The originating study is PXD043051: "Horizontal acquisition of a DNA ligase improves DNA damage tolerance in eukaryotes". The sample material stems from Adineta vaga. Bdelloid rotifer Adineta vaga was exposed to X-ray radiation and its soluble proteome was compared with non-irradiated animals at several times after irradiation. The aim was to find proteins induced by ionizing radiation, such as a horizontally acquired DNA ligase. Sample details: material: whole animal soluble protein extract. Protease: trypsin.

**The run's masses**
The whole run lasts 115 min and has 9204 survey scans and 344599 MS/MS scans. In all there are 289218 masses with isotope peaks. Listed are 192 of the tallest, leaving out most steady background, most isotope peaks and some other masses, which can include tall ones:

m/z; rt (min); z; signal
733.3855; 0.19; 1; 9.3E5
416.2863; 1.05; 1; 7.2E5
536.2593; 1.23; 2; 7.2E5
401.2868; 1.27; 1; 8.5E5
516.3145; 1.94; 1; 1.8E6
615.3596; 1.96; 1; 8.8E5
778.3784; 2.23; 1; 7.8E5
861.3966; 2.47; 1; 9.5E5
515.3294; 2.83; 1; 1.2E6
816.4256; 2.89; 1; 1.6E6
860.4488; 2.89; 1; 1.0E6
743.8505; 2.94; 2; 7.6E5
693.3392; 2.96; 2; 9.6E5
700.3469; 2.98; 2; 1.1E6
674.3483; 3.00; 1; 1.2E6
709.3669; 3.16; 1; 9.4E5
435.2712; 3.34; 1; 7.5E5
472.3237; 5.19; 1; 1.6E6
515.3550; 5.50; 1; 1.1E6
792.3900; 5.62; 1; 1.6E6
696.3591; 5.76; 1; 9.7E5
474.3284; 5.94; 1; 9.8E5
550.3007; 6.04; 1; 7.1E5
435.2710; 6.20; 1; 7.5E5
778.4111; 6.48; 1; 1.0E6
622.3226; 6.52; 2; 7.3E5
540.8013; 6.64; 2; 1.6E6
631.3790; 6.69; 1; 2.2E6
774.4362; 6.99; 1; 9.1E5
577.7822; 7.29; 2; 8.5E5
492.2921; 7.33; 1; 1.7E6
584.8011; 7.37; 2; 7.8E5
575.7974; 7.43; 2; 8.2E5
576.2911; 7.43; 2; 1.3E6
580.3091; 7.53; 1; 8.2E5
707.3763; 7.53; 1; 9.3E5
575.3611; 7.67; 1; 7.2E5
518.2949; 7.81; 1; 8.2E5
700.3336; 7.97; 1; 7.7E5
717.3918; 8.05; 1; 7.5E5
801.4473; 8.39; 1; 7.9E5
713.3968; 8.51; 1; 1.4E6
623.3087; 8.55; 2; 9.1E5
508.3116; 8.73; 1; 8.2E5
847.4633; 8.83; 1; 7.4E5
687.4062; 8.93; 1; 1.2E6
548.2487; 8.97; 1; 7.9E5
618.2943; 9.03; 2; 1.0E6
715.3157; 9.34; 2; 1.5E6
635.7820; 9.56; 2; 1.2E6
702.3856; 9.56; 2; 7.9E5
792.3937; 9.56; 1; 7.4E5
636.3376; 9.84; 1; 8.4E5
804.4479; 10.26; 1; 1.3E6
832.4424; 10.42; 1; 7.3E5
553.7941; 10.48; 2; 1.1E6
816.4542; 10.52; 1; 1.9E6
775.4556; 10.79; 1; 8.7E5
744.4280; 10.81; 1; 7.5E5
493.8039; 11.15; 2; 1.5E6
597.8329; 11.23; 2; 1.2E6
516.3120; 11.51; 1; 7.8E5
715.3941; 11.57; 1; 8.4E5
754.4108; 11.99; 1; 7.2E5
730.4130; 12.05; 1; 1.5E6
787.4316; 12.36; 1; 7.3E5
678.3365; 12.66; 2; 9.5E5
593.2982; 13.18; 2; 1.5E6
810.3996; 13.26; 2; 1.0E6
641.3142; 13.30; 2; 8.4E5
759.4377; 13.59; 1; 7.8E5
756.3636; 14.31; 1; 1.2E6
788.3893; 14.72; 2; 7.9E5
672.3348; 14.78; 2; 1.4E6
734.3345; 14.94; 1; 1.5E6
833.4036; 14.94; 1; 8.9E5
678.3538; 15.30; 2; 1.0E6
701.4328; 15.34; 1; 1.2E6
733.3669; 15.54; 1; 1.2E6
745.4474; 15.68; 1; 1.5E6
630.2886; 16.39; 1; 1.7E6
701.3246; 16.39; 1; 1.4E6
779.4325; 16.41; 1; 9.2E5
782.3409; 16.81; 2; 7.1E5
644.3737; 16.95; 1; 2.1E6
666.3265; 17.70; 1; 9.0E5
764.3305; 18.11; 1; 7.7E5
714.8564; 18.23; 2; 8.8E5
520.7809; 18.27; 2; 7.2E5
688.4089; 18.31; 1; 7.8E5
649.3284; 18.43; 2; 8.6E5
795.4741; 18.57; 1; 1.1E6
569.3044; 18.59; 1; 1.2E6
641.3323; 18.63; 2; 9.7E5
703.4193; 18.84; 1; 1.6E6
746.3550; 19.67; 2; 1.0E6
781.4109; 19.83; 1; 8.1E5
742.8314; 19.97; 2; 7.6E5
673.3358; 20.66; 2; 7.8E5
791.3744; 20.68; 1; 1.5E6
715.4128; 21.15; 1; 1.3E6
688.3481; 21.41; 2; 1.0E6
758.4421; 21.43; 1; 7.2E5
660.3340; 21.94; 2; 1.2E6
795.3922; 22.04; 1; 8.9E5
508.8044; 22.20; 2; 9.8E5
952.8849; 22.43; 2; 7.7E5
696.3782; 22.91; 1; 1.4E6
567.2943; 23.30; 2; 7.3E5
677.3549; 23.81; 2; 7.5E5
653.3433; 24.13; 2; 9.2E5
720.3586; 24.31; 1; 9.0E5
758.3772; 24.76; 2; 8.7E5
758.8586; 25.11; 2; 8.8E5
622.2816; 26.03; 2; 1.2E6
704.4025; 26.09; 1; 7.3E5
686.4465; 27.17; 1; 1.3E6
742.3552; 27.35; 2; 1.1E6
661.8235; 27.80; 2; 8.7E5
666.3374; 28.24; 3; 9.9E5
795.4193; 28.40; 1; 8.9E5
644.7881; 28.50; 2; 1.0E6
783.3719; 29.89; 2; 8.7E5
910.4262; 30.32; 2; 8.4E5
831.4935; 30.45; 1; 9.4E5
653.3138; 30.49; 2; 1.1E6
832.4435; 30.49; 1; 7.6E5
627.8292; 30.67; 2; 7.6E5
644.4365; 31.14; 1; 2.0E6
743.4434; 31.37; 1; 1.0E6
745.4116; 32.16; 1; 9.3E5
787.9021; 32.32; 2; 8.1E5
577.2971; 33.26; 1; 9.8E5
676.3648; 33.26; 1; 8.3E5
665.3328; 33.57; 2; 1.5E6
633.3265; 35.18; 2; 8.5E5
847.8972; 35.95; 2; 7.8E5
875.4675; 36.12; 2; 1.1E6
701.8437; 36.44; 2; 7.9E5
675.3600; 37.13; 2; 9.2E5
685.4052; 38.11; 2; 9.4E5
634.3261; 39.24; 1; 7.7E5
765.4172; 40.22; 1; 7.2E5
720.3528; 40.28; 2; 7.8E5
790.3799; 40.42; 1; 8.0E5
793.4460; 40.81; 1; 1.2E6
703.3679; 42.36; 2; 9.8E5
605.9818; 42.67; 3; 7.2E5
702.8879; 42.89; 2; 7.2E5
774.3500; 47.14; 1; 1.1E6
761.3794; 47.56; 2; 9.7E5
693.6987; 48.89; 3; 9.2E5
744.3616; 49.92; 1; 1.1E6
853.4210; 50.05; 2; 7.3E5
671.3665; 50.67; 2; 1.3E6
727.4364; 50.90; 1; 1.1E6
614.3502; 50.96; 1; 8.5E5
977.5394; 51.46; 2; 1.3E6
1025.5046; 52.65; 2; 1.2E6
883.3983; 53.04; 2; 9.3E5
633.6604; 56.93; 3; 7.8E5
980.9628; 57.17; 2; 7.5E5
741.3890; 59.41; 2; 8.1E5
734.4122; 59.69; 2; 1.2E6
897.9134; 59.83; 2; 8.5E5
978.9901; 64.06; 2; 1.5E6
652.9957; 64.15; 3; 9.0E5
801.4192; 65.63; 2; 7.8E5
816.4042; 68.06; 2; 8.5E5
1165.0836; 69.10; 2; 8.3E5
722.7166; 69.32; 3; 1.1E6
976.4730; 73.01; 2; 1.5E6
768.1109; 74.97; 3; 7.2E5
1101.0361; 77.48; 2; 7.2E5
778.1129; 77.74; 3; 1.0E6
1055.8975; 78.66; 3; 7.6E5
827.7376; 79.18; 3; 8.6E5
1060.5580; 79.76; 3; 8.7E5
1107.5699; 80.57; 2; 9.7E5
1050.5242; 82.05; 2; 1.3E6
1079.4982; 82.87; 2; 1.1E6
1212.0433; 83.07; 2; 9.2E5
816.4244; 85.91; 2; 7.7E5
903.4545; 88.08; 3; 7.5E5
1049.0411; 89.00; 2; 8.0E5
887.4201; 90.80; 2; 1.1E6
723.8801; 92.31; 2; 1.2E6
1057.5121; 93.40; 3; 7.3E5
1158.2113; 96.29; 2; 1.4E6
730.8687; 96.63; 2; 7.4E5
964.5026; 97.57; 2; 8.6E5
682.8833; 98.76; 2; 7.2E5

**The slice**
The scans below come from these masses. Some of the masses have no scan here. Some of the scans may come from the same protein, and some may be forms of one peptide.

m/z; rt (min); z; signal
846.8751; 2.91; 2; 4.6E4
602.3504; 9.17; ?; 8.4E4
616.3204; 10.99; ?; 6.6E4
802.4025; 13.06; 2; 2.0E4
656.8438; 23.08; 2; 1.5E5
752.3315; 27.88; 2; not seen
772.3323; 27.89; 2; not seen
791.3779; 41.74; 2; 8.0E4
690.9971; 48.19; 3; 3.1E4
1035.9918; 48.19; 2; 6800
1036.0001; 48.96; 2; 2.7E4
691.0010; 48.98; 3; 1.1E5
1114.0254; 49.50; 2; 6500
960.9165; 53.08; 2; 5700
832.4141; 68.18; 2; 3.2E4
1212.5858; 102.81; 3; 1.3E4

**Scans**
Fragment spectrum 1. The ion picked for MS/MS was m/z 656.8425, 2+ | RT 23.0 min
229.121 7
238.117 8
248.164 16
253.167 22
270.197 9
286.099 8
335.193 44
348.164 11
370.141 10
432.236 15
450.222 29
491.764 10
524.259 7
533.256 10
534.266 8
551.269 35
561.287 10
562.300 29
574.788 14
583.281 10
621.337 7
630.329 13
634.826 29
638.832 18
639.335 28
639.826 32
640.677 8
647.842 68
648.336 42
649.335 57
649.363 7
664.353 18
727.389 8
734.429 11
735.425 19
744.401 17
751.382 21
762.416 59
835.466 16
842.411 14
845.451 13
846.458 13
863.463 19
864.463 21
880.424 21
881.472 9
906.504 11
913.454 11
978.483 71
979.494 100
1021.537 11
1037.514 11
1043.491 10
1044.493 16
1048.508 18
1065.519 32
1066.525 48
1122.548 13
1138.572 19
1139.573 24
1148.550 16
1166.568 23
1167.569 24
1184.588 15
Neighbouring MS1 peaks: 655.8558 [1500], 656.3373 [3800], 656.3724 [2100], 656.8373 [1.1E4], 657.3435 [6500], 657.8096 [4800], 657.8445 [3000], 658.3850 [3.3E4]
Rank 1: IRYESLTDSTK, 0.95
Matched peaks:
229.121 7 none
238.117 8 none
248.164 16 y2
253.167 22 b2-NH3
270.197 9 b2
286.099 8 none
335.193 44 y3
348.164 11 none
370.141 10 none
432.236 15 b7++
450.222 29 y4
491.764 10 none
524.259 7 b9-H2O++
533.256 10 b9++
534.266 8 none
551.269 35 y5
561.287 10 none
562.300 29 b4
574.788 14 b10-H2O++
583.281 10 none
621.337 7 a5
630.329 13 none
634.826 29 none
638.832 18 none
639.335 28 none
639.826 32 none
640.677 8 none
647.842 68 prec-H2O++
648.336 42 prec-NH3++
649.335 57 b5
649.363 7 none
664.353 18 y6
727.389 8 none
734.429 11 none
735.425 19 none
744.401 17 b6-H2O
751.382 21 y7
762.416 59 b6
835.466 16 a7
842.411 14 none
845.451 13 b7-H2O
846.458 13 b7-H2O isotope
863.463 19 b7
864.463 21 none
880.424 21 y8
881.472 9 none
906.504 11 none
913.454 11 none
978.483 71 b8
979.494 100 none
1021.537 11 none
1037.514 11 none
1043.491 10 y9
1044.493 16 none
1048.508 18 b9-NH3
1065.519 32 b9
1066.525 48 none
1122.548 13 none
1138.572 19 a10
1139.573 24 a10 isotope
1148.550 16 b10-H2O
1166.568 23 b10
1167.569 24 b10 isotope
1184.588 15 none

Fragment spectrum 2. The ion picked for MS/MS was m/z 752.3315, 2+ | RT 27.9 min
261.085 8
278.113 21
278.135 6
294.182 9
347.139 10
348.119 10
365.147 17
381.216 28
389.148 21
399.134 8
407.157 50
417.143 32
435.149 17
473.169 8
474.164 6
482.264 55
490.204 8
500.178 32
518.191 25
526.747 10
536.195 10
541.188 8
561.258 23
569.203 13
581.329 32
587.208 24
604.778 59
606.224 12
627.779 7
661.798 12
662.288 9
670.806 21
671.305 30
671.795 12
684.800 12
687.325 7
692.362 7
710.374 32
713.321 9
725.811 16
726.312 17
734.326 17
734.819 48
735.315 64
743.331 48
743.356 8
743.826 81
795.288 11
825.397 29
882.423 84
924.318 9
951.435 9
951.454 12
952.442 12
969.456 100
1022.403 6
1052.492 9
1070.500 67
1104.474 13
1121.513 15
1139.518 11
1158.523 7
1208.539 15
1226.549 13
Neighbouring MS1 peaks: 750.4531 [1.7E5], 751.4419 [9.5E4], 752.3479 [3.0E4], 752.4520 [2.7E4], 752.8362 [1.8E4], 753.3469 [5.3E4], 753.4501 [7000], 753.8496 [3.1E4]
Rank 1: YNSS[-18.0106]TSGDEVTSFK, 0.85 / YNSST[-18.0106]SGDEVTSFK, 0.05
The peaks do not settle the modification site.
Matched peaks for the leading candidate:
261.085 8 b2-NH3
278.113 21 b2
278.135 6 none
294.182 9 y2
347.139 10 b3-H2O
348.119 10 b3-NH3
365.147 17 b3
381.216 28 y3
389.148 21 none
399.134 8 none
407.157 50 none
417.143 32 b4-NH3
435.149 17 none
473.169 8 none
474.164 6 none
482.264 55 y4
490.204 8 none
500.178 32 none
518.191 25 b5-NH3
526.747 10 y10-H2O++
536.195 10 none
541.188 8 none
561.258 23 y11-H2O++
569.203 13 none
581.329 32 y5
587.208 24 none
604.778 59 y12-H2O++
606.224 12 none
627.779 7 none
661.798 12 y13-H2O++
662.288 9 y13-NH3++
670.806 21 y13++
671.305 30 y13++ isotope
671.795 12 none
684.800 12 none
687.325 7 none
692.362 7 y6-H2O
710.374 32 y6
713.321 9 none
725.811 16 none
726.312 17 none
734.326 17 none
734.819 48 none
735.315 64 none
743.331 48 prec-H2O++
743.356 8 none
743.826 81 prec-NH3++
795.288 11 none
825.397 29 y7
882.423 84 y8
924.318 9 none
951.435 9 y9-H2O
951.454 12 none
952.442 12 y9-NH3
969.456 100 y9
1022.403 6 b10
1052.492 9 y10-H2O
1070.500 67 y10
1104.474 13 none
1121.513 15 y11-H2O
1139.518 11 y11
1158.523 7 none
1208.539 15 y12-H2O
1226.549 13 y12

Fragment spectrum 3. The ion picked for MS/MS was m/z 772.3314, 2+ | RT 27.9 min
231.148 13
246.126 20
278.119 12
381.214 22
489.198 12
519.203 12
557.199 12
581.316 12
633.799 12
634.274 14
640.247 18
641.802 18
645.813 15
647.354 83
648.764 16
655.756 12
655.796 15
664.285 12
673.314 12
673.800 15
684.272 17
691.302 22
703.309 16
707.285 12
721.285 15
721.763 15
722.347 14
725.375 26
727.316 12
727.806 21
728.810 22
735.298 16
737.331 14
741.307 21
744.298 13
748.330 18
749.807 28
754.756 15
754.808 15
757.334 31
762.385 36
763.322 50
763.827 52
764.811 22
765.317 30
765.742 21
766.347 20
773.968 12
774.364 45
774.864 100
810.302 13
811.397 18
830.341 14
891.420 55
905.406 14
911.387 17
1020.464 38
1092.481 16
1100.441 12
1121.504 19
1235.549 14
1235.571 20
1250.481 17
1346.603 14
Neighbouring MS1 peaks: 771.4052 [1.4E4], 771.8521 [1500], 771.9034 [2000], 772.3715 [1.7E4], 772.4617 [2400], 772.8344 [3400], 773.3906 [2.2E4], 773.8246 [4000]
Rank 1: YNSSTSGDEVTSFK, carrying a sodium ion in place of a proton (+21.982 Da) at an undetermined site, 0.40 / something else, 0.60
Matched peaks:
231.148 13 none
246.126 20 none
278.119 12 none
381.214 22 y3
489.198 12 none
519.203 12 none
557.199 12 none
581.316 12 none
633.799 12 none
634.274 14 none
640.247 18 none
641.802 18 none
645.813 15 none
647.354 83 none
648.764 16 none
655.756 12 none
655.796 15 none
664.285 12 none
673.314 12 none
673.800 15 none
684.272 17 none
691.302 22 none
703.309 16 none
707.285 12 none
721.285 15 none
721.763 15 none
722.347 14 none
725.375 26 none
727.316 12 none
727.806 21 none
728.810 22 none
735.298 16 none
737.331 14 none
741.307 21 none
744.298 13 none
748.330 18 none
749.807 28 none
754.756 15 none
754.808 15 none
757.334 31 none
762.385 36 none
763.322 50 prec-H2O++
763.827 52 prec-H2O++ isotope
764.811 22 none
765.317 30 none
765.742 21 none
766.347 20 none
773.968 12 none
774.364 45 none
774.864 100 none
810.302 13 none
811.397 18 none
830.341 14 none
891.420 55 none
905.406 14 none
911.387 17 none
1020.464 38 none
1092.481 16 y10
1100.441 12 none
1121.504 19 none
1235.549 14 none
1235.571 20 none
1250.481 17 b12
1346.603 14 none

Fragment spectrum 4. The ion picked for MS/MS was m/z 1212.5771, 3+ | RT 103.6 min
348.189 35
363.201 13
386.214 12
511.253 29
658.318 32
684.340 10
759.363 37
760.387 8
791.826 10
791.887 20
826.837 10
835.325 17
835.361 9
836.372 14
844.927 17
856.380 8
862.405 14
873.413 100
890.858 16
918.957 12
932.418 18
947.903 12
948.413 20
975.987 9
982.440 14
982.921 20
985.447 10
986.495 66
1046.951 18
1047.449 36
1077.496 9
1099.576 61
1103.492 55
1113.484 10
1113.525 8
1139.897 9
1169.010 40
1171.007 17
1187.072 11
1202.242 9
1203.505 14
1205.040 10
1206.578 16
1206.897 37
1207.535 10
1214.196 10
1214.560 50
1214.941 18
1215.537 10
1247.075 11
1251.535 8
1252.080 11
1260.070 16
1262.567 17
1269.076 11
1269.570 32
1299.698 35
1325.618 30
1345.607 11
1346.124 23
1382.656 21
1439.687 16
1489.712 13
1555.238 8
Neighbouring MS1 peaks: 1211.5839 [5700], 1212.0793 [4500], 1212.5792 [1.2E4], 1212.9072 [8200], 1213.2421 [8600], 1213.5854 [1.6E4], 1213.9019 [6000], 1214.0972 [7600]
Rank 1: MEHGSEDAETFAFQAEIAQLMSLIINTFYSNK, 0.45 / MDHAAEDSETFAFQAEIAQLMSLIINTFYSNK, 0.45
The fragments do not clearly separate these candidates.
Matched peaks for the leading candidate:
348.189 35 y3
363.201 13 none
386.214 12 none
511.253 29 y4
658.318 32 y5
684.340 10 none
759.363 37 y6
760.387 8 none
791.826 10 none
791.887 20 none
826.837 10 none
835.325 17 none
835.361 9 none
836.372 14 none
844.927 17 none
856.380 8 y7-NH3
862.405 14 none
873.413 100 y7
890.858 16 b16++
918.957 12 none
932.418 18 none
947.903 12 none
948.413 20 none
975.987 9 none
982.440 14 none
982.921 20 b18++
985.447 10 none
986.495 66 y8
1046.951 18 b19++
1047.449 36 b19++ isotope
1077.496 9 none
1099.576 61 y9
1103.492 55 b20++
1113.484 10 none
1113.525 8 none
1139.897 9 none
1169.010 40 b21++
1171.007 17 none
1187.072 11 none
1202.242 9 none
1203.505 14 b22-H2O++
1205.040 10 none
1206.578 16 prec-H2O+++
1206.897 37 prec-NH3+++
1207.535 10 none
1214.196 10 none
1214.560 50 none
1214.941 18 none
1215.537 10 none
1247.075 11 none
1251.535 8 none
1252.080 11 none
1260.070 16 b23-H2O++
1262.567 17 none
1269.076 11 b23++
1269.570 32 b23++ isotope
1299.698 35 y11
1325.618 30 b24++
1345.607 11 none
1346.124 23 none
1382.656 21 none
1439.687 16 none
1489.712 13 b27++
1555.238 8 none

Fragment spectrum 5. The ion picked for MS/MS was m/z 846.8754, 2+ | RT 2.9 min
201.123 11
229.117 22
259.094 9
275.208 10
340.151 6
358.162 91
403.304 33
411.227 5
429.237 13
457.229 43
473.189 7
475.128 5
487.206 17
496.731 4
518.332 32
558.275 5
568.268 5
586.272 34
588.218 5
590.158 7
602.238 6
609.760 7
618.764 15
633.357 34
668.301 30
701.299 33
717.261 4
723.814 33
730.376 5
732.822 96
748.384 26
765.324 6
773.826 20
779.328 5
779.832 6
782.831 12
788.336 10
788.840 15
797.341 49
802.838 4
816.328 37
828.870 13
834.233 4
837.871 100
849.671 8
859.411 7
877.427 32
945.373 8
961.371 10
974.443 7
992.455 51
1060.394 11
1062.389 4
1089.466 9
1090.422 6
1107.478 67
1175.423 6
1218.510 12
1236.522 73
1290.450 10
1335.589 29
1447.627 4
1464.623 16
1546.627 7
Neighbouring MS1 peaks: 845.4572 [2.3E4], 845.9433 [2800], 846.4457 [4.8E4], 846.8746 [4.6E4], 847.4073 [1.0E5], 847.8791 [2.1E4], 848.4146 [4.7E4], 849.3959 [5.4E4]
Rank 1: VEEVEDDEDDDKKK, 0.98
Matched peaks:
201.123 11 a2
229.117 22 b2
259.094 9 internal-EE
275.208 10 y2
340.151 6 b3-H2O
358.162 91 b3
403.304 33 y3
411.227 5 none
429.237 13 a4
457.229 43 b4
473.189 7 internal-EVED
475.128 5 internal-DDED
487.206 17 internal-EEVE
496.731 4 y8++
518.332 32 y4
558.275 5 a5
568.268 5 b5-H2O
586.272 34 b5
588.218 5 none
590.158 7 none
602.238 6 none
609.760 7 y10-H2O++
618.764 15 y10++
633.357 34 y5
668.301 30 y11++
701.299 33 b6
717.261 4 none
723.814 33 y12-H2O++
730.376 5 y6-H2O
732.822 96 y12++
748.384 26 y6
765.324 6 none
773.826 20 b13++
779.328 5 none
779.832 6 none
782.831 12 none
788.336 10 y13-H2O++
788.840 15 y13-H2O++ isotope
797.341 49 y13++
802.838 4 none
816.328 37 b7
828.870 13 none
834.233 4 none
837.871 100 prec-H2O++
849.671 8 none
859.411 7 y7-H2O
877.427 32 y7
945.373 8 b8
961.371 10 none
974.443 7 y8-H2O
992.455 51 y8
1060.394 11 b9
1062.389 4 none
1089.466 9 y9-H2O
1090.422 6 none
1107.478 67 y9
1175.423 6 b10
1218.510 12 y10-H2O
1236.522 73 y10
1290.450 10 b11
1335.589 29 y11
1447.627 4 none
1464.623 16 y12
1546.627 7 b13

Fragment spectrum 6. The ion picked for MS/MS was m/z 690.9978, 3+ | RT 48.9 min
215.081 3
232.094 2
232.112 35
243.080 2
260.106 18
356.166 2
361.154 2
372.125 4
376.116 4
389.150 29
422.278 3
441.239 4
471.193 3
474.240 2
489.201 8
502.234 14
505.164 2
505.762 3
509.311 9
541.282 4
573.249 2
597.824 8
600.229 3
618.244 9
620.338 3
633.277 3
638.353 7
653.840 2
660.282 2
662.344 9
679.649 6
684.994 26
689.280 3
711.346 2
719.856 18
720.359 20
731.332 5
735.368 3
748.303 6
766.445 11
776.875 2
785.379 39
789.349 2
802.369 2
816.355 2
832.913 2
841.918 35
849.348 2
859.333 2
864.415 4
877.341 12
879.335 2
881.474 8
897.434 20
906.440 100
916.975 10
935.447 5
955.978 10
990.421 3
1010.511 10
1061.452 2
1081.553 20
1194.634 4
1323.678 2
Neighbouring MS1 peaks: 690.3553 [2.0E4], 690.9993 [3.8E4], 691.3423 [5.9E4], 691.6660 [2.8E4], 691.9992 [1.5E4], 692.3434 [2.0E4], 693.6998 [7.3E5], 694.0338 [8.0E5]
Rank 1: C[+57.0215]VELMDEIAEDKESFKK, 0.99
Matched peaks:
215.081 3 none
232.094 2 none
232.112 35 a2
243.080 2 none
260.106 18 b2
356.166 2 none
361.154 2 a3
372.125 4 none
376.116 4 internal-MDE
389.150 29 b3
422.278 3 y3
441.239 4 y7++
471.193 3 none
474.240 2 a4
489.201 8 internal-ELMD
502.234 14 b4
505.164 2 none
505.762 3 y8++
509.311 9 y4
541.282 4 y9++
573.249 2 none
597.824 8 y10++
600.229 3 none
618.244 9 none
620.338 3 y5-H2O
633.277 3 b5
638.353 7 y5
653.840 2 y11-NH3++
660.282 2 none
662.344 9 y11++
679.649 6 none
684.994 26 prec-H2O+++
689.280 3 none
711.346 2 y12-NH3++
719.856 18 y12++
720.359 20 y12++ isotope
731.332 5 none
735.368 3 none
748.303 6 b6
766.445 11 y6
776.875 2 y13-NH3++
785.379 39 y13++
789.349 2 none
802.369 2 none
816.355 2 b14-H2O++
832.913 2 y14-H2O++
841.918 35 y14++
849.348 2 a7
859.333 2 b7-H2O
864.415 4 none
877.341 12 b7
879.335 2 none
881.474 8 y7
897.434 20 y15-H2O++
906.440 100 y15++
916.975 10 none
935.447 5 none
955.978 10 y16++
990.421 3 b8
1010.511 10 y8
1061.452 2 b9
1081.553 20 y9
1194.634 4 y10
1323.678 2 y11

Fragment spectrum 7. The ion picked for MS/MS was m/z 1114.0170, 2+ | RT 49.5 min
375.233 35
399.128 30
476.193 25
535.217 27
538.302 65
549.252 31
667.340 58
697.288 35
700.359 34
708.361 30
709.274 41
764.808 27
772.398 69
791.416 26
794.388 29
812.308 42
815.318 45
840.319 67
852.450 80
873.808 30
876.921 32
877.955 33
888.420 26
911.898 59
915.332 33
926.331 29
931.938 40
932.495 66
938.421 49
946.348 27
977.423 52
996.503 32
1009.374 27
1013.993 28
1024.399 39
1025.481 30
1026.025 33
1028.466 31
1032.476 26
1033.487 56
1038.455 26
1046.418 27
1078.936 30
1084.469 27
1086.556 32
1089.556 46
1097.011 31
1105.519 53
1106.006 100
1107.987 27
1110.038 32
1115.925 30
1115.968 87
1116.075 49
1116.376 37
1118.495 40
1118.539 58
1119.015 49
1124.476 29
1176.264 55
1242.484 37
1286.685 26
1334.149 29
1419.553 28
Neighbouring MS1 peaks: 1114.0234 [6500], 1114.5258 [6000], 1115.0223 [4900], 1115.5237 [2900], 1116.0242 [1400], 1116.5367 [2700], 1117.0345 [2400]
Rank 1: YNSSTSGDEVTSFK[+57.0215]EYISR, 0.75 / something else, 0.25
Matched peaks:
375.233 35 y3
399.128 30 none
476.193 25 none
535.217 27 b5-H2O
538.302 65 y4
549.252 31 none
667.340 58 y5
697.288 35 b7
700.359 34 none
708.361 30 y11++
709.274 41 none
764.808 27 none
772.398 69 none
791.416 26 none
794.388 29 y13++
812.308 42 b8
815.318 45 none
840.319 67 none
852.450 80 y6
873.808 30 none
876.921 32 none
877.955 33 none
888.420 26 y15++
911.898 59 none
915.332 33 none
926.331 29 none
931.938 40 y16++
932.495 66 none
938.421 49 none
946.348 27 none
977.423 52 none
996.503 32 none
1009.374 27 none
1013.993 28 none
1024.399 39 none
1025.481 30 none
1026.025 33 none
1028.466 31 none
1032.476 26 y18++
1033.487 56 none
1038.455 26 none
1046.418 27 none
1078.936 30 none
1084.469 27 none
1086.556 32 y8
1089.556 46 none
1097.011 31 none
1105.519 53 prec-NH3++
1106.006 100 none
1107.987 27 none
1110.038 32 none
1115.925 30 none
1115.968 87 none
1116.075 49 none
1116.376 37 none
1118.495 40 none
1118.539 58 none
1119.015 49 none
1124.476 29 none
1176.264 55 none
1242.484 37 none
1286.685 26 y10
1334.149 29 none
1419.553 28 none

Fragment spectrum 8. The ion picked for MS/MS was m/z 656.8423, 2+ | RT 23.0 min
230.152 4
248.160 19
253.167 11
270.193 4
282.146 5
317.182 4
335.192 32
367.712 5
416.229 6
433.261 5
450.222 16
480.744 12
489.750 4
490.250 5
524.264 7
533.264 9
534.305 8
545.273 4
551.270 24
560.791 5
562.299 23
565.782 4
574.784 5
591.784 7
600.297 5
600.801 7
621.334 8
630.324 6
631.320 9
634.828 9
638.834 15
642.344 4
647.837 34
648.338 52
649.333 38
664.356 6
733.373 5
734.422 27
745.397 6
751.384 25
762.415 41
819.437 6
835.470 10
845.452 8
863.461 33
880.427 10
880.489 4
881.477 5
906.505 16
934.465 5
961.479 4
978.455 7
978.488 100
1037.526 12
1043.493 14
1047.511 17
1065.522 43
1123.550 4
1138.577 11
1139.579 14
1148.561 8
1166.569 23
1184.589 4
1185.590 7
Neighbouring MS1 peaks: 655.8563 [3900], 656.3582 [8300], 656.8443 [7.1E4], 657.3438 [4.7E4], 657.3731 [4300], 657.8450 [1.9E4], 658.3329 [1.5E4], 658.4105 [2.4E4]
Same precursor as scan 1 and at about the same time. The peaks in common include scan 1's y2, y3, y4, y5, y6, y7, y8 and y9.
Rank 1: IRYESLTDSTK, 0.99
Matched peaks:
230.152 4 y2-H2O
248.160 19 y2
253.167 11 b2-NH3
270.193 4 b2
282.146 5 none
317.182 4 y3-H2O
335.192 32 y3
367.712 5 none
416.229 6 b3-NH3
433.261 5 b3
450.222 16 y4
480.744 12 b8-H2O++
489.750 4 b8++
490.250 5 none
524.264 7 b9-H2O++
533.264 9 b9++
534.305 8 a4
545.273 4 b4-NH3
551.270 24 y5
560.791 5 none
562.299 23 b4
565.782 4 none
574.784 5 b10-H2O++
591.784 7 y10-NH3++
600.297 5 y10++
600.801 7 none
621.334 8 a5
630.324 6 none
631.320 9 b5-H2O
634.828 9 none
638.834 15 none
642.344 4 none
647.837 34 prec-H2O++
648.338 52 prec-NH3++
649.333 38 b5
664.356 6 y6
733.373 5 y7-H2O
734.422 27 a6
745.397 6 b6-NH3
751.384 25 y7
762.415 41 b6
819.437 6 none
835.470 10 a7
845.452 8 b7-H2O
863.461 33 b7
880.427 10 y8
880.489 4 none
881.477 5 none
906.505 16 none
934.465 5 none
961.479 4 none
978.455 7 none
978.488 100 b8
1037.526 12 a9
1043.493 14 y9
1047.511 17 b9-H2O
1065.522 43 b9
1123.550 4 none
1138.577 11 a10
1139.579 14 a10 isotope
1148.561 8 b10-H2O
1166.569 23 b10
1184.589 4 none
1185.590 7 none

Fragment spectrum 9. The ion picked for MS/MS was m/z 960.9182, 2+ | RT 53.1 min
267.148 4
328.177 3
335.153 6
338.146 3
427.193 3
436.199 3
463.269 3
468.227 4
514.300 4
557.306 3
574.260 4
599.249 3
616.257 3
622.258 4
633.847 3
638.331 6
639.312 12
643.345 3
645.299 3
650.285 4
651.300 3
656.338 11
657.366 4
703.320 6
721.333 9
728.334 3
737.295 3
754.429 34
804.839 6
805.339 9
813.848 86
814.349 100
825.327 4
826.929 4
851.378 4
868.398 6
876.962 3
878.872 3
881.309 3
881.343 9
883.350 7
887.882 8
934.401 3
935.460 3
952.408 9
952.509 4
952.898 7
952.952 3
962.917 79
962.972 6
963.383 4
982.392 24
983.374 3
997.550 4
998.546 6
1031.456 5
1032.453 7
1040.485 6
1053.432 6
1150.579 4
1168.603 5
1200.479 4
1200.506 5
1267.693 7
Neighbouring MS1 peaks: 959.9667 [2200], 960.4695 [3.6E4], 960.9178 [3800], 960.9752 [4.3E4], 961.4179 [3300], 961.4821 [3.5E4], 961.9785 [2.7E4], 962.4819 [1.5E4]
Rank 1: C[+57.0215]IGSM[+15.9949]RFAC[+57.0215]EEKTC[+57.0215]R, 0.55 / something else, 0.45
Matched peaks:
267.148 4 none
328.177 3 none
335.153 6 y2
338.146 3 none
427.193 3 none
436.199 3 y3
463.269 3 none
468.227 4 none
514.300 4 none
557.306 3 none
574.260 4 none
599.249 3 none
616.257 3 none
622.258 4 none
633.847 3 none
638.331 6 none
639.312 12 none
643.345 3 none
645.299 3 none
650.285 4 none
651.300 3 none
656.338 11 none
657.366 4 none
703.320 6 none
721.333 9 none
728.334 3 none
737.295 3 none
754.429 34 none
804.839 6 none
805.339 9 y6-NH3
813.848 86 none
814.349 100 none
825.327 4 none
826.929 4 none
851.378 4 none
868.398 6 none
876.962 3 none
878.872 3 none
881.309 3 none
881.343 9 none
883.350 7 none
887.882 8 none
934.401 3 none
935.460 3 none
952.408 9 prec-NH3++
952.509 4 none
952.898 7 none
952.952 3 none
962.917 79 none
962.972 6 none
963.383 4 none
982.392 24 y7
983.374 3 none
997.550 4 none
998.546 6 none
1031.456 5 none
1032.453 7 none
1040.485 6 none
1053.432 6 y8
1150.579 4 none
1168.603 5 none
1200.479 4 none
1200.506 5 y9
1267.693 7 none

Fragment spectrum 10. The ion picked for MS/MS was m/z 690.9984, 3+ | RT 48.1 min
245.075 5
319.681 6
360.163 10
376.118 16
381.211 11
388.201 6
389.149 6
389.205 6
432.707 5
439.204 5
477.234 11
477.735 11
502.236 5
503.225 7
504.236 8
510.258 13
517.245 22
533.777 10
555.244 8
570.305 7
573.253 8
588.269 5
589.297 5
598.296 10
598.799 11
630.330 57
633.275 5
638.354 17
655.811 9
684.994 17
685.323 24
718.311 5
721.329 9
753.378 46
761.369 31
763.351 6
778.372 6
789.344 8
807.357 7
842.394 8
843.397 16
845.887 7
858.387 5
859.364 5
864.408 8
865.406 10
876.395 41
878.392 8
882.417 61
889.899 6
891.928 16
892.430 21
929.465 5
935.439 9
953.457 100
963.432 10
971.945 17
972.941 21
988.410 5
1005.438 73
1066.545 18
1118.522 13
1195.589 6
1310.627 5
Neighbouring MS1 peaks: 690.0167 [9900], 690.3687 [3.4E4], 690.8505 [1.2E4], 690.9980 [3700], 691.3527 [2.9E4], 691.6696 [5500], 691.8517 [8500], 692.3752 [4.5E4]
Rank 1: KC[+57.0215]VELMDEIAEDKESFK, 0.99
Matched peaks:
245.075 5 internal-DE
319.681 6 y5++
360.163 10 none
376.118 16 internal-MDE
381.211 11 y3
388.201 6 b3
389.149 6 internal-C[+57.0215]VE
389.205 6 none
432.707 5 y7-H2O++
439.204 5 none
477.234 11 y8++
477.735 11 y8++ isotope
502.236 5 internal-C[+57.0215]VEL
503.225 7 b8++
504.236 8 none
510.258 13 y4
517.245 22 b4
533.777 10 y9++
555.244 8 none
570.305 7 none
573.253 8 none
588.269 5 none
589.297 5 y10-H2O++
598.296 10 y10++
598.799 11 y10++ isotope
630.330 57 b5
633.275 5 none
638.354 17 y5
655.811 9 y11++
684.994 17 prec-H2O+++
685.323 24 prec-NH3+++
718.311 5 none
721.329 9 y12++
753.378 46 y6
761.369 31 b6
763.351 6 none
778.372 6 none
789.344 8 none
807.357 7 none
842.394 8 y14++
843.397 16 none
845.887 7 b14++
858.387 5 b7-H2O
859.364 5 b7-NH3
864.408 8 y7-H2O
865.406 10 y7-NH3
876.395 41 b7
878.392 8 none
882.417 61 y7
889.899 6 none
891.928 16 y15++
892.430 21 y15++ isotope
929.465 5 none
935.439 9 y8-H2O
953.457 100 y8
963.432 10 y16-NH3++
971.945 17 y16++
972.941 21 none
988.410 5 b8-NH3
1005.438 73 b8
1066.545 18 y9
1118.522 13 b9
1195.589 6 y10
1310.627 5 y11

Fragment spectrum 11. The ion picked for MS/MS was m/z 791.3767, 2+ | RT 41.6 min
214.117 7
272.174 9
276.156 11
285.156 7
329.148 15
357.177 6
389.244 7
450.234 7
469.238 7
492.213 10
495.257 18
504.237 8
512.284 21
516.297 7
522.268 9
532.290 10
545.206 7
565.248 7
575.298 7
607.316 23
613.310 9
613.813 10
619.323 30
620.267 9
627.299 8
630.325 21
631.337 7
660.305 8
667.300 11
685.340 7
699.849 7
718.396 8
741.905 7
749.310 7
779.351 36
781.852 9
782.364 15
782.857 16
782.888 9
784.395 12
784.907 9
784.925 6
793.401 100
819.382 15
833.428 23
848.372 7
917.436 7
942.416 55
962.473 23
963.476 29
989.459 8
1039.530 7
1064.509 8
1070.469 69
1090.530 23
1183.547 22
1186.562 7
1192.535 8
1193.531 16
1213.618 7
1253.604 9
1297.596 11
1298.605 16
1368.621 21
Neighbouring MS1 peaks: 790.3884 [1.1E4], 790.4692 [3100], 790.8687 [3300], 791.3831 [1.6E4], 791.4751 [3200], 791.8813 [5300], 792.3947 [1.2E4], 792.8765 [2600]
Rank 1: KC[+57.0215]VELMDEIAEDK with an M+2 precursor, 0.55 / something else, 0.45
Matched peaks:
214.117 7 none
272.174 9 none
276.156 11 none
285.156 7 none
329.148 15 none
357.177 6 none
389.244 7 none
450.234 7 none
469.238 7 none
492.213 10 none
495.257 18 none
504.237 8 none
512.284 21 none
516.297 7 none
522.268 9 none
532.290 10 none
545.206 7 none
565.248 7 none
575.298 7 y5
607.316 23 none
613.310 9 b5-NH3
613.813 10 none
619.323 30 none
620.267 9 none
627.299 8 none
630.325 21 b5
631.337 7 none
660.305 8 none
667.300 11 none
685.340 7 none
699.849 7 none
718.396 8 none
741.905 7 none
749.310 7 none
779.351 36 none
781.852 9 prec-NH3++
782.364 15 none
782.857 16 none
782.888 9 none
784.395 12 none
784.907 9 none
784.925 6 none
793.401 100 none
819.382 15 y7
833.428 23 none
848.372 7 none
917.436 7 none
942.416 55 none
962.473 23 none
963.476 29 none
989.459 8 none
1039.530 7 none
1064.509 8 none
1070.469 69 none
1090.530 23 none
1183.547 22 none
1186.562 7 none
1192.535 8 y10
1193.531 16 y10 isotope
1213.618 7 none
1253.604 9 none
1297.596 11 none
1298.605 16 none
1368.621 21 none

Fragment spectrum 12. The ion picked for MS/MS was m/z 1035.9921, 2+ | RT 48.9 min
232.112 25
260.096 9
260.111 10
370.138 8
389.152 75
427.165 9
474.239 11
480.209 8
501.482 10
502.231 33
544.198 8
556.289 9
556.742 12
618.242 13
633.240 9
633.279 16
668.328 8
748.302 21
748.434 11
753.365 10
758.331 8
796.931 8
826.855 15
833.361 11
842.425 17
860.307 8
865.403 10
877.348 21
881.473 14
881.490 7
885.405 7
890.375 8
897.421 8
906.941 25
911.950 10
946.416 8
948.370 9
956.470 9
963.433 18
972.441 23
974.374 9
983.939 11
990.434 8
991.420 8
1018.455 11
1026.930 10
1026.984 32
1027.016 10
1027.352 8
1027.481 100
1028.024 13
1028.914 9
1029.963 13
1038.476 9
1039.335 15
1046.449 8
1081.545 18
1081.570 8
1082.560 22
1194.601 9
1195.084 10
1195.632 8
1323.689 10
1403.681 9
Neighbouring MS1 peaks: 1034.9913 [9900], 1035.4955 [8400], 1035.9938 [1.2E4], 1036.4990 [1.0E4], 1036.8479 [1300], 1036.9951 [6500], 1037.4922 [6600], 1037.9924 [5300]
The same neutral mass as scan 6, at another charge and at about the same time. Shared peaks include that scan's b4, b5, b6, b7, b8, y7, y9 and y11.
Rank 1: C[+57.0215]VELMDEIAEDKESFKK, 0.99
Matched peaks:
232.112 25 a2
260.096 9 none
260.111 10 b2
370.138 8 none
389.152 75 b3
427.165 9 none
474.239 11 a4
480.209 8 none
501.482 10 none
502.231 33 b4
544.198 8 none
556.289 9 none
556.742 12 none
618.242 13 none
633.240 9 none
633.279 16 b5
668.328 8 none
748.302 21 b6
748.434 11 y6-H2O
753.365 10 none
758.331 8 none
796.931 8 none
826.855 15 none
833.361 11 none
842.425 17 none
860.307 8 none
865.403 10 none
877.348 21 b7
881.473 14 y7
881.490 7 none
885.405 7 none
890.375 8 b15-NH3++
897.421 8 y15-H2O++
906.941 25 none
911.950 10 none
946.416 8 none
948.370 9 none
956.470 9 none
963.433 18 none
972.441 23 b8-H2O
974.374 9 none
983.939 11 none
990.434 8 b8
991.420 8 none
1018.455 11 none
1026.930 10 none
1026.984 32 prec-H2O++
1027.016 10 none
1027.352 8 none
1027.481 100 prec-NH3++
1028.024 13 none
1028.914 9 none
1029.963 13 none
1038.476 9 none
1039.335 15 none
1046.449 8 none
1081.545 18 y9
1081.570 8 none
1082.560 22 none
1194.601 9 none
1195.084 10 none
1195.632 8 none
1323.689 10 y11
1403.681 9 none

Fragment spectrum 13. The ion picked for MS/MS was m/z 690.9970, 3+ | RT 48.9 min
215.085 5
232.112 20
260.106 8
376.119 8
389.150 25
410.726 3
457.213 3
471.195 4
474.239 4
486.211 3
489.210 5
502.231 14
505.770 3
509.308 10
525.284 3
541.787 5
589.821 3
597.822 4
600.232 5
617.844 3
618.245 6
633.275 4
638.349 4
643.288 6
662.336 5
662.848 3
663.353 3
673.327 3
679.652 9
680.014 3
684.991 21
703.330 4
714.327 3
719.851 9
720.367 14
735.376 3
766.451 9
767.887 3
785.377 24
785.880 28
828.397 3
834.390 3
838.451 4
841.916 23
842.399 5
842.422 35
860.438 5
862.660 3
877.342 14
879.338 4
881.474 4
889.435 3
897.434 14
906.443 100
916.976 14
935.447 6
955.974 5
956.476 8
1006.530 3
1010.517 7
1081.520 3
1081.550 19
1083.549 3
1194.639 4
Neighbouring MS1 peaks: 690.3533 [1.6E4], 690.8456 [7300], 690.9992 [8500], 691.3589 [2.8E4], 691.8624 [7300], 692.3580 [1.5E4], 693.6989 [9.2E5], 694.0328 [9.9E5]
The same neutral mass as scan 12, at another charge and at about the same time. Shared peaks include scan 12's b2, b3, b4, b5, b7, y7 and y9.
Rank 1: C[+57.0215]VELMDEIAEDKESFKK, 0.99
Matched peaks:
215.085 5 none
232.112 20 a2
260.106 8 b2
376.119 8 internal-MDE
389.150 25 b3
410.726 3 none
457.213 3 none
471.195 4 none
474.239 4 a4
486.211 3 none
489.210 5 none
502.231 14 b4
505.770 3 y8++
509.308 10 y4
525.284 3 none
541.787 5 none
589.821 3 none
597.822 4 y10++
600.232 5 none
617.844 3 none
618.245 6 none
633.275 4 b5
638.349 4 y5
643.288 6 none
662.336 5 y11++
662.848 3 none
663.353 3 none
673.327 3 none
679.652 9 none
680.014 3 none
684.991 21 prec-H2O+++
703.330 4 none
714.327 3 none
719.851 9 y12++
720.367 14 none
735.376 3 none
766.451 9 y6
767.887 3 none
785.377 24 y13++
785.880 28 y13++ isotope
828.397 3 none
834.390 3 none
838.451 4 none
841.916 23 y14++
842.399 5 none
842.422 35 y14++ isotope
860.438 5 none
862.660 3 none
877.342 14 b7
879.338 4 none
881.474 4 y7
889.435 3 none
897.434 14 y15-H2O++
906.443 100 y15++
916.976 14 none
935.447 6 none
955.974 5 y16++
956.476 8 y16++ isotope
1006.530 3 none
1010.517 7 y8
1081.520 3 none
1081.550 19 y9
1083.549 3 none
1194.639 4 y10

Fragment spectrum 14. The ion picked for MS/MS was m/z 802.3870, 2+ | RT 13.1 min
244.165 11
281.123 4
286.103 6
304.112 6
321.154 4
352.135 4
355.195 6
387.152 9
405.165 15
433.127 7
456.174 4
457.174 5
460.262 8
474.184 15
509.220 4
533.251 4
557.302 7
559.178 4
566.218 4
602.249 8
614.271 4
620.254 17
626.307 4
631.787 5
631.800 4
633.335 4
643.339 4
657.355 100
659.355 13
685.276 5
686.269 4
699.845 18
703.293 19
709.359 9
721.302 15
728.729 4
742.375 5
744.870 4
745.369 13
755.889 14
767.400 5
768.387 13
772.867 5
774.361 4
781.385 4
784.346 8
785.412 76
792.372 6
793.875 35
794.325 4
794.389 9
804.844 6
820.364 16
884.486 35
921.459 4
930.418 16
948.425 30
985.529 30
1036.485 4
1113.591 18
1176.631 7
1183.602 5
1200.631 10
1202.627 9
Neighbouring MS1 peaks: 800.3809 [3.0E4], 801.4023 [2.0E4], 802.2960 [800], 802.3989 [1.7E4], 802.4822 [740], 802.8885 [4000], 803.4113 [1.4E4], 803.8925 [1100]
Rank 1: STDTSQTQQPTGQPK, 0.55 / something else, 0.45
Matched peaks:
244.165 11 y2
281.123 4 none
286.103 6 b3-H2O
304.112 6 b3
321.154 4 none
352.135 4 none
355.195 6 y3-NH3
387.152 9 b4-H2O
405.165 15 b4
433.127 7 none
456.174 4 none
457.174 5 none
460.262 8 none
474.184 15 b5-H2O
509.220 4 none
533.251 4 none
557.302 7 none
559.178 4 none
566.218 4 none
602.249 8 b6-H2O
614.271 4 none
620.254 17 b6
626.307 4 none
631.787 5 none
631.800 4 none
633.335 4 none
643.339 4 none
657.355 100 none
659.355 13 none
685.276 5 none
686.269 4 none
699.845 18 none
703.293 19 b7-H2O
709.359 9 none
721.302 15 b7
728.729 4 none
742.375 5 none
744.870 4 none
745.369 13 none
755.889 14 none
767.400 5 none
768.387 13 none
772.867 5 none
774.361 4 none
781.385 4 none
784.346 8 none
785.412 76 none
792.372 6 none
793.875 35 prec-NH3++
794.325 4 none
794.389 9 none
804.844 6 none
820.364 16 none
884.486 35 none
921.459 4 none
930.418 16 none
948.425 30 none
985.529 30 none
1036.485 4 none
1113.591 18 none
1176.631 7 none
1183.602 5 none
1200.631 10 none
1202.627 9 none

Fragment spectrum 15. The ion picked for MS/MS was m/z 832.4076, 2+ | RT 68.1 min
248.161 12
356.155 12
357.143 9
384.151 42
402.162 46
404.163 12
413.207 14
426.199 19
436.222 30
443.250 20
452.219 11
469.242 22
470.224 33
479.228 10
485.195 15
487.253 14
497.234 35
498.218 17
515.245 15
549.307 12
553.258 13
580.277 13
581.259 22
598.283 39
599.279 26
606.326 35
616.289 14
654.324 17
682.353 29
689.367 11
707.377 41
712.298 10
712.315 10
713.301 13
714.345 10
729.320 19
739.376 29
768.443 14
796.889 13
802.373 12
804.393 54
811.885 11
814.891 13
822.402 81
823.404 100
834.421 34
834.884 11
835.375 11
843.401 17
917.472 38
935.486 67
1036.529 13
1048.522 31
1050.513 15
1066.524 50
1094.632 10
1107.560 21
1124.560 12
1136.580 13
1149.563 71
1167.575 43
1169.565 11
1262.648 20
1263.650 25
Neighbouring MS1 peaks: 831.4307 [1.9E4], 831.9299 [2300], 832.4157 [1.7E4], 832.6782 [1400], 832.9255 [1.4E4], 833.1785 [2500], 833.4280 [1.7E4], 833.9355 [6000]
Rank 1: ADNTLT[-18.0106]MIDTGIGMTK, 0.90
Matched peaks:
248.161 12 y2
356.155 12 none
357.143 9 none
384.151 42 b4-H2O
402.162 46 b4
404.163 12 none
413.207 14 none
426.199 19 none
436.222 30 y4
443.250 20 none
452.219 11 none
469.242 22 none
470.224 33 none
479.228 10 none
485.195 15 none
487.253 14 a5
497.234 35 b5-H2O
498.218 17 b5-NH3
515.245 15 b5
549.307 12 y5
553.258 13 none
580.277 13 b6-H2O
581.259 22 b6-NH3
598.283 39 b6
599.279 26 none
606.326 35 y6
616.289 14 none
654.324 17 none
682.353 29 y13++
689.367 11 y7-H2O
707.377 41 y7
712.298 10 b7-NH3
712.315 10 none
713.301 13 none
714.345 10 none
729.320 19 b7
739.376 29 y14++
768.443 14 none
796.889 13 y15++
802.373 12 none
804.393 54 y8-H2O
811.885 11 none
814.891 13 none
822.402 81 y8
823.404 100 prec-H2O++
834.421 34 none
834.884 11 none
835.375 11 none
843.401 17 none
917.472 38 y9-H2O
935.486 67 y9
1036.529 13 none
1048.522 31 y10-H2O
1050.513 15 none
1066.524 50 y10
1094.632 10 none
1107.560 21 none
1124.560 12 none
1136.580 13 none
1149.563 71 y11
1167.575 43 none
1169.565 11 none
1262.648 20 y12
1263.650 25 y12 isotope

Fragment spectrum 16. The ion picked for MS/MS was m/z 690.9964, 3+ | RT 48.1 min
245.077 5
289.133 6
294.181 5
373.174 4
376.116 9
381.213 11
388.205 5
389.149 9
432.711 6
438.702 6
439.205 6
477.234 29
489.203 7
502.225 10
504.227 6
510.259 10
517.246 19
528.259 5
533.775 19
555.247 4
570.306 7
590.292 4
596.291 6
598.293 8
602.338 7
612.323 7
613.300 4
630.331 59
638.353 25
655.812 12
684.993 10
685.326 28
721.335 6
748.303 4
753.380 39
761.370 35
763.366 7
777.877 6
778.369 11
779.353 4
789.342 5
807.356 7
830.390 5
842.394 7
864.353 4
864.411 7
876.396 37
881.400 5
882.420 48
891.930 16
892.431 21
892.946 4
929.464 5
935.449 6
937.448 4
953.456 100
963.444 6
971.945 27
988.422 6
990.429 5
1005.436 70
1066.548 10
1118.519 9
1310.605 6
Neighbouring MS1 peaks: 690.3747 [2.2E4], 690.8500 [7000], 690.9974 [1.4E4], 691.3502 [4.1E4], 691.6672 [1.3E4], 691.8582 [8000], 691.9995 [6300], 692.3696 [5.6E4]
The same precursor as scan 10 and at about the same time. The peaks in common include that scan's y9++, y10++, y11, y11++, y12++, y14++, y15++ and y16++.
Rank 1: KC[+57.0215]VELMDEIAEDKESFK, 0.99
Matched peaks:
245.077 5 internal-DE
289.133 6 b2
294.181 5 y2
373.174 4 internal-EDK
376.116 9 internal-MDE
381.213 11 y3
388.205 5 b3
389.149 9 internal-C[+57.0215]VE
432.711 6 y7-H2O++
438.702 6 b7++
439.205 6 b7++ isotope
477.234 29 y8++
489.203 7 internal-ELMD
502.225 10 none
504.227 6 none
510.259 10 y4
517.246 19 b4
528.259 5 none
533.775 19 y9++
555.247 4 none
570.306 7 none
590.292 4 none
596.291 6 none
598.293 8 y10++
602.338 7 a5
612.323 7 b5-H2O
613.300 4 b5-NH3
630.331 59 b5
638.353 25 y5
655.812 12 y11++
684.993 10 prec-H2O+++
685.326 28 prec-NH3+++
721.335 6 y12++
748.303 4 none
753.380 39 y6
761.370 35 b6
763.366 7 none
777.877 6 y13++
778.369 11 none
779.353 4 none
789.342 5 none
807.356 7 none
830.390 5 none
842.394 7 y14++
864.353 4 none
864.411 7 y7-H2O
876.396 37 b7
881.400 5 none
882.420 48 y7
891.930 16 y15++
892.431 21 y15++ isotope
892.946 4 none
929.464 5 none
935.449 6 y8-H2O
937.448 4 none
953.456 100 y8
963.444 6 y16-NH3++
971.945 27 y16++
988.422 6 b8-NH3
990.429 5 none
1005.436 70 b8
1066.548 10 y9
1118.519 9 b9
1310.605 6 y11

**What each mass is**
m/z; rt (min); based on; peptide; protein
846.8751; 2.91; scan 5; VEEVEDDEDDDKKK; a variant or close relative of Hsp82 (B3G3X7)
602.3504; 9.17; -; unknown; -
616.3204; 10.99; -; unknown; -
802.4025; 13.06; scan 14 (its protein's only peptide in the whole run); STDTSQTQQPTGQPK (uncertain); DRBM domain-containing protein (A0A818P829), if the peptide is right (rests on one peptide)
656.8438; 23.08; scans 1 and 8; IRYESLTDSTK; a variant or close relative of Hsp82 (B3G3X7)
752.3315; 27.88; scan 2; YNSS[-18.0106]TSGDEVTSFK (site uncertain); a variant or close relative of Hsp82 (B3G3X7)
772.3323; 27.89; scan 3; YNSSTSGDEVTSFK, carrying a sodium ion in place of a proton (+21.982 Da) at an undetermined site (only a guess); a variant or close relative of Hsp82 (B3G3X7), if the peptide is right
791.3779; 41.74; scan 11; KC[+57.0215]VELMDEIAEDK with an M+2 precursor (uncertain); a variant or close relative of Hsp82 (B3G3X7), if the peptide is right
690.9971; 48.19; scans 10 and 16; KC[+57.0215]VELMDEIAEDKESFK; a variant or close relative of Hsp82 (B3G3X7)
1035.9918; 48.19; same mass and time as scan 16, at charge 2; KC[+57.0215]VELMDEIAEDKESFK; a variant or close relative of Hsp82 (B3G3X7)
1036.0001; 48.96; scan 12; C[+57.0215]VELMDEIAEDKESFKK; a variant or close relative of Hsp82 (B3G3X7)
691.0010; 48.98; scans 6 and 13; C[+57.0215]VELMDEIAEDKESFKK; a variant or close relative of Hsp82 (B3G3X7)
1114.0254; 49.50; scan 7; YNSSTSGDEVTSFK[+57.0215]EYISR (uncertain); a variant or close relative of Hsp82 (B3G3X7), if the peptide is right
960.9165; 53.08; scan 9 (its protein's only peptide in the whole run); C[+57.0215]IGSM[+15.9949]RFAC[+57.0215]EEKTC[+57.0215]R (uncertain); Uncharacterized protein (A0A814VAD2), if the peptide is right (rests on one peptide)
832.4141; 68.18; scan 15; ADNTLT[-18.0106]MIDTGIGMTK; a variant or close relative of Hsp82 (B3G3X7)
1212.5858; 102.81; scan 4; MEHGSEDAETFAFQAEIAQLMSLIINTFYSNK (only a guess); a variant or close relative of Hsp82 (B3G3X7), if the peptide is right

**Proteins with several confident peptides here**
- Scans 1, 2, 5, 6, 8, 10, 12, 13, 15 and 16: 6 peptides of Hsp82 (B3G3X7, Adineta vaga) or of its close relatives. Scans 3, 4, 7 and 11 may belong here too.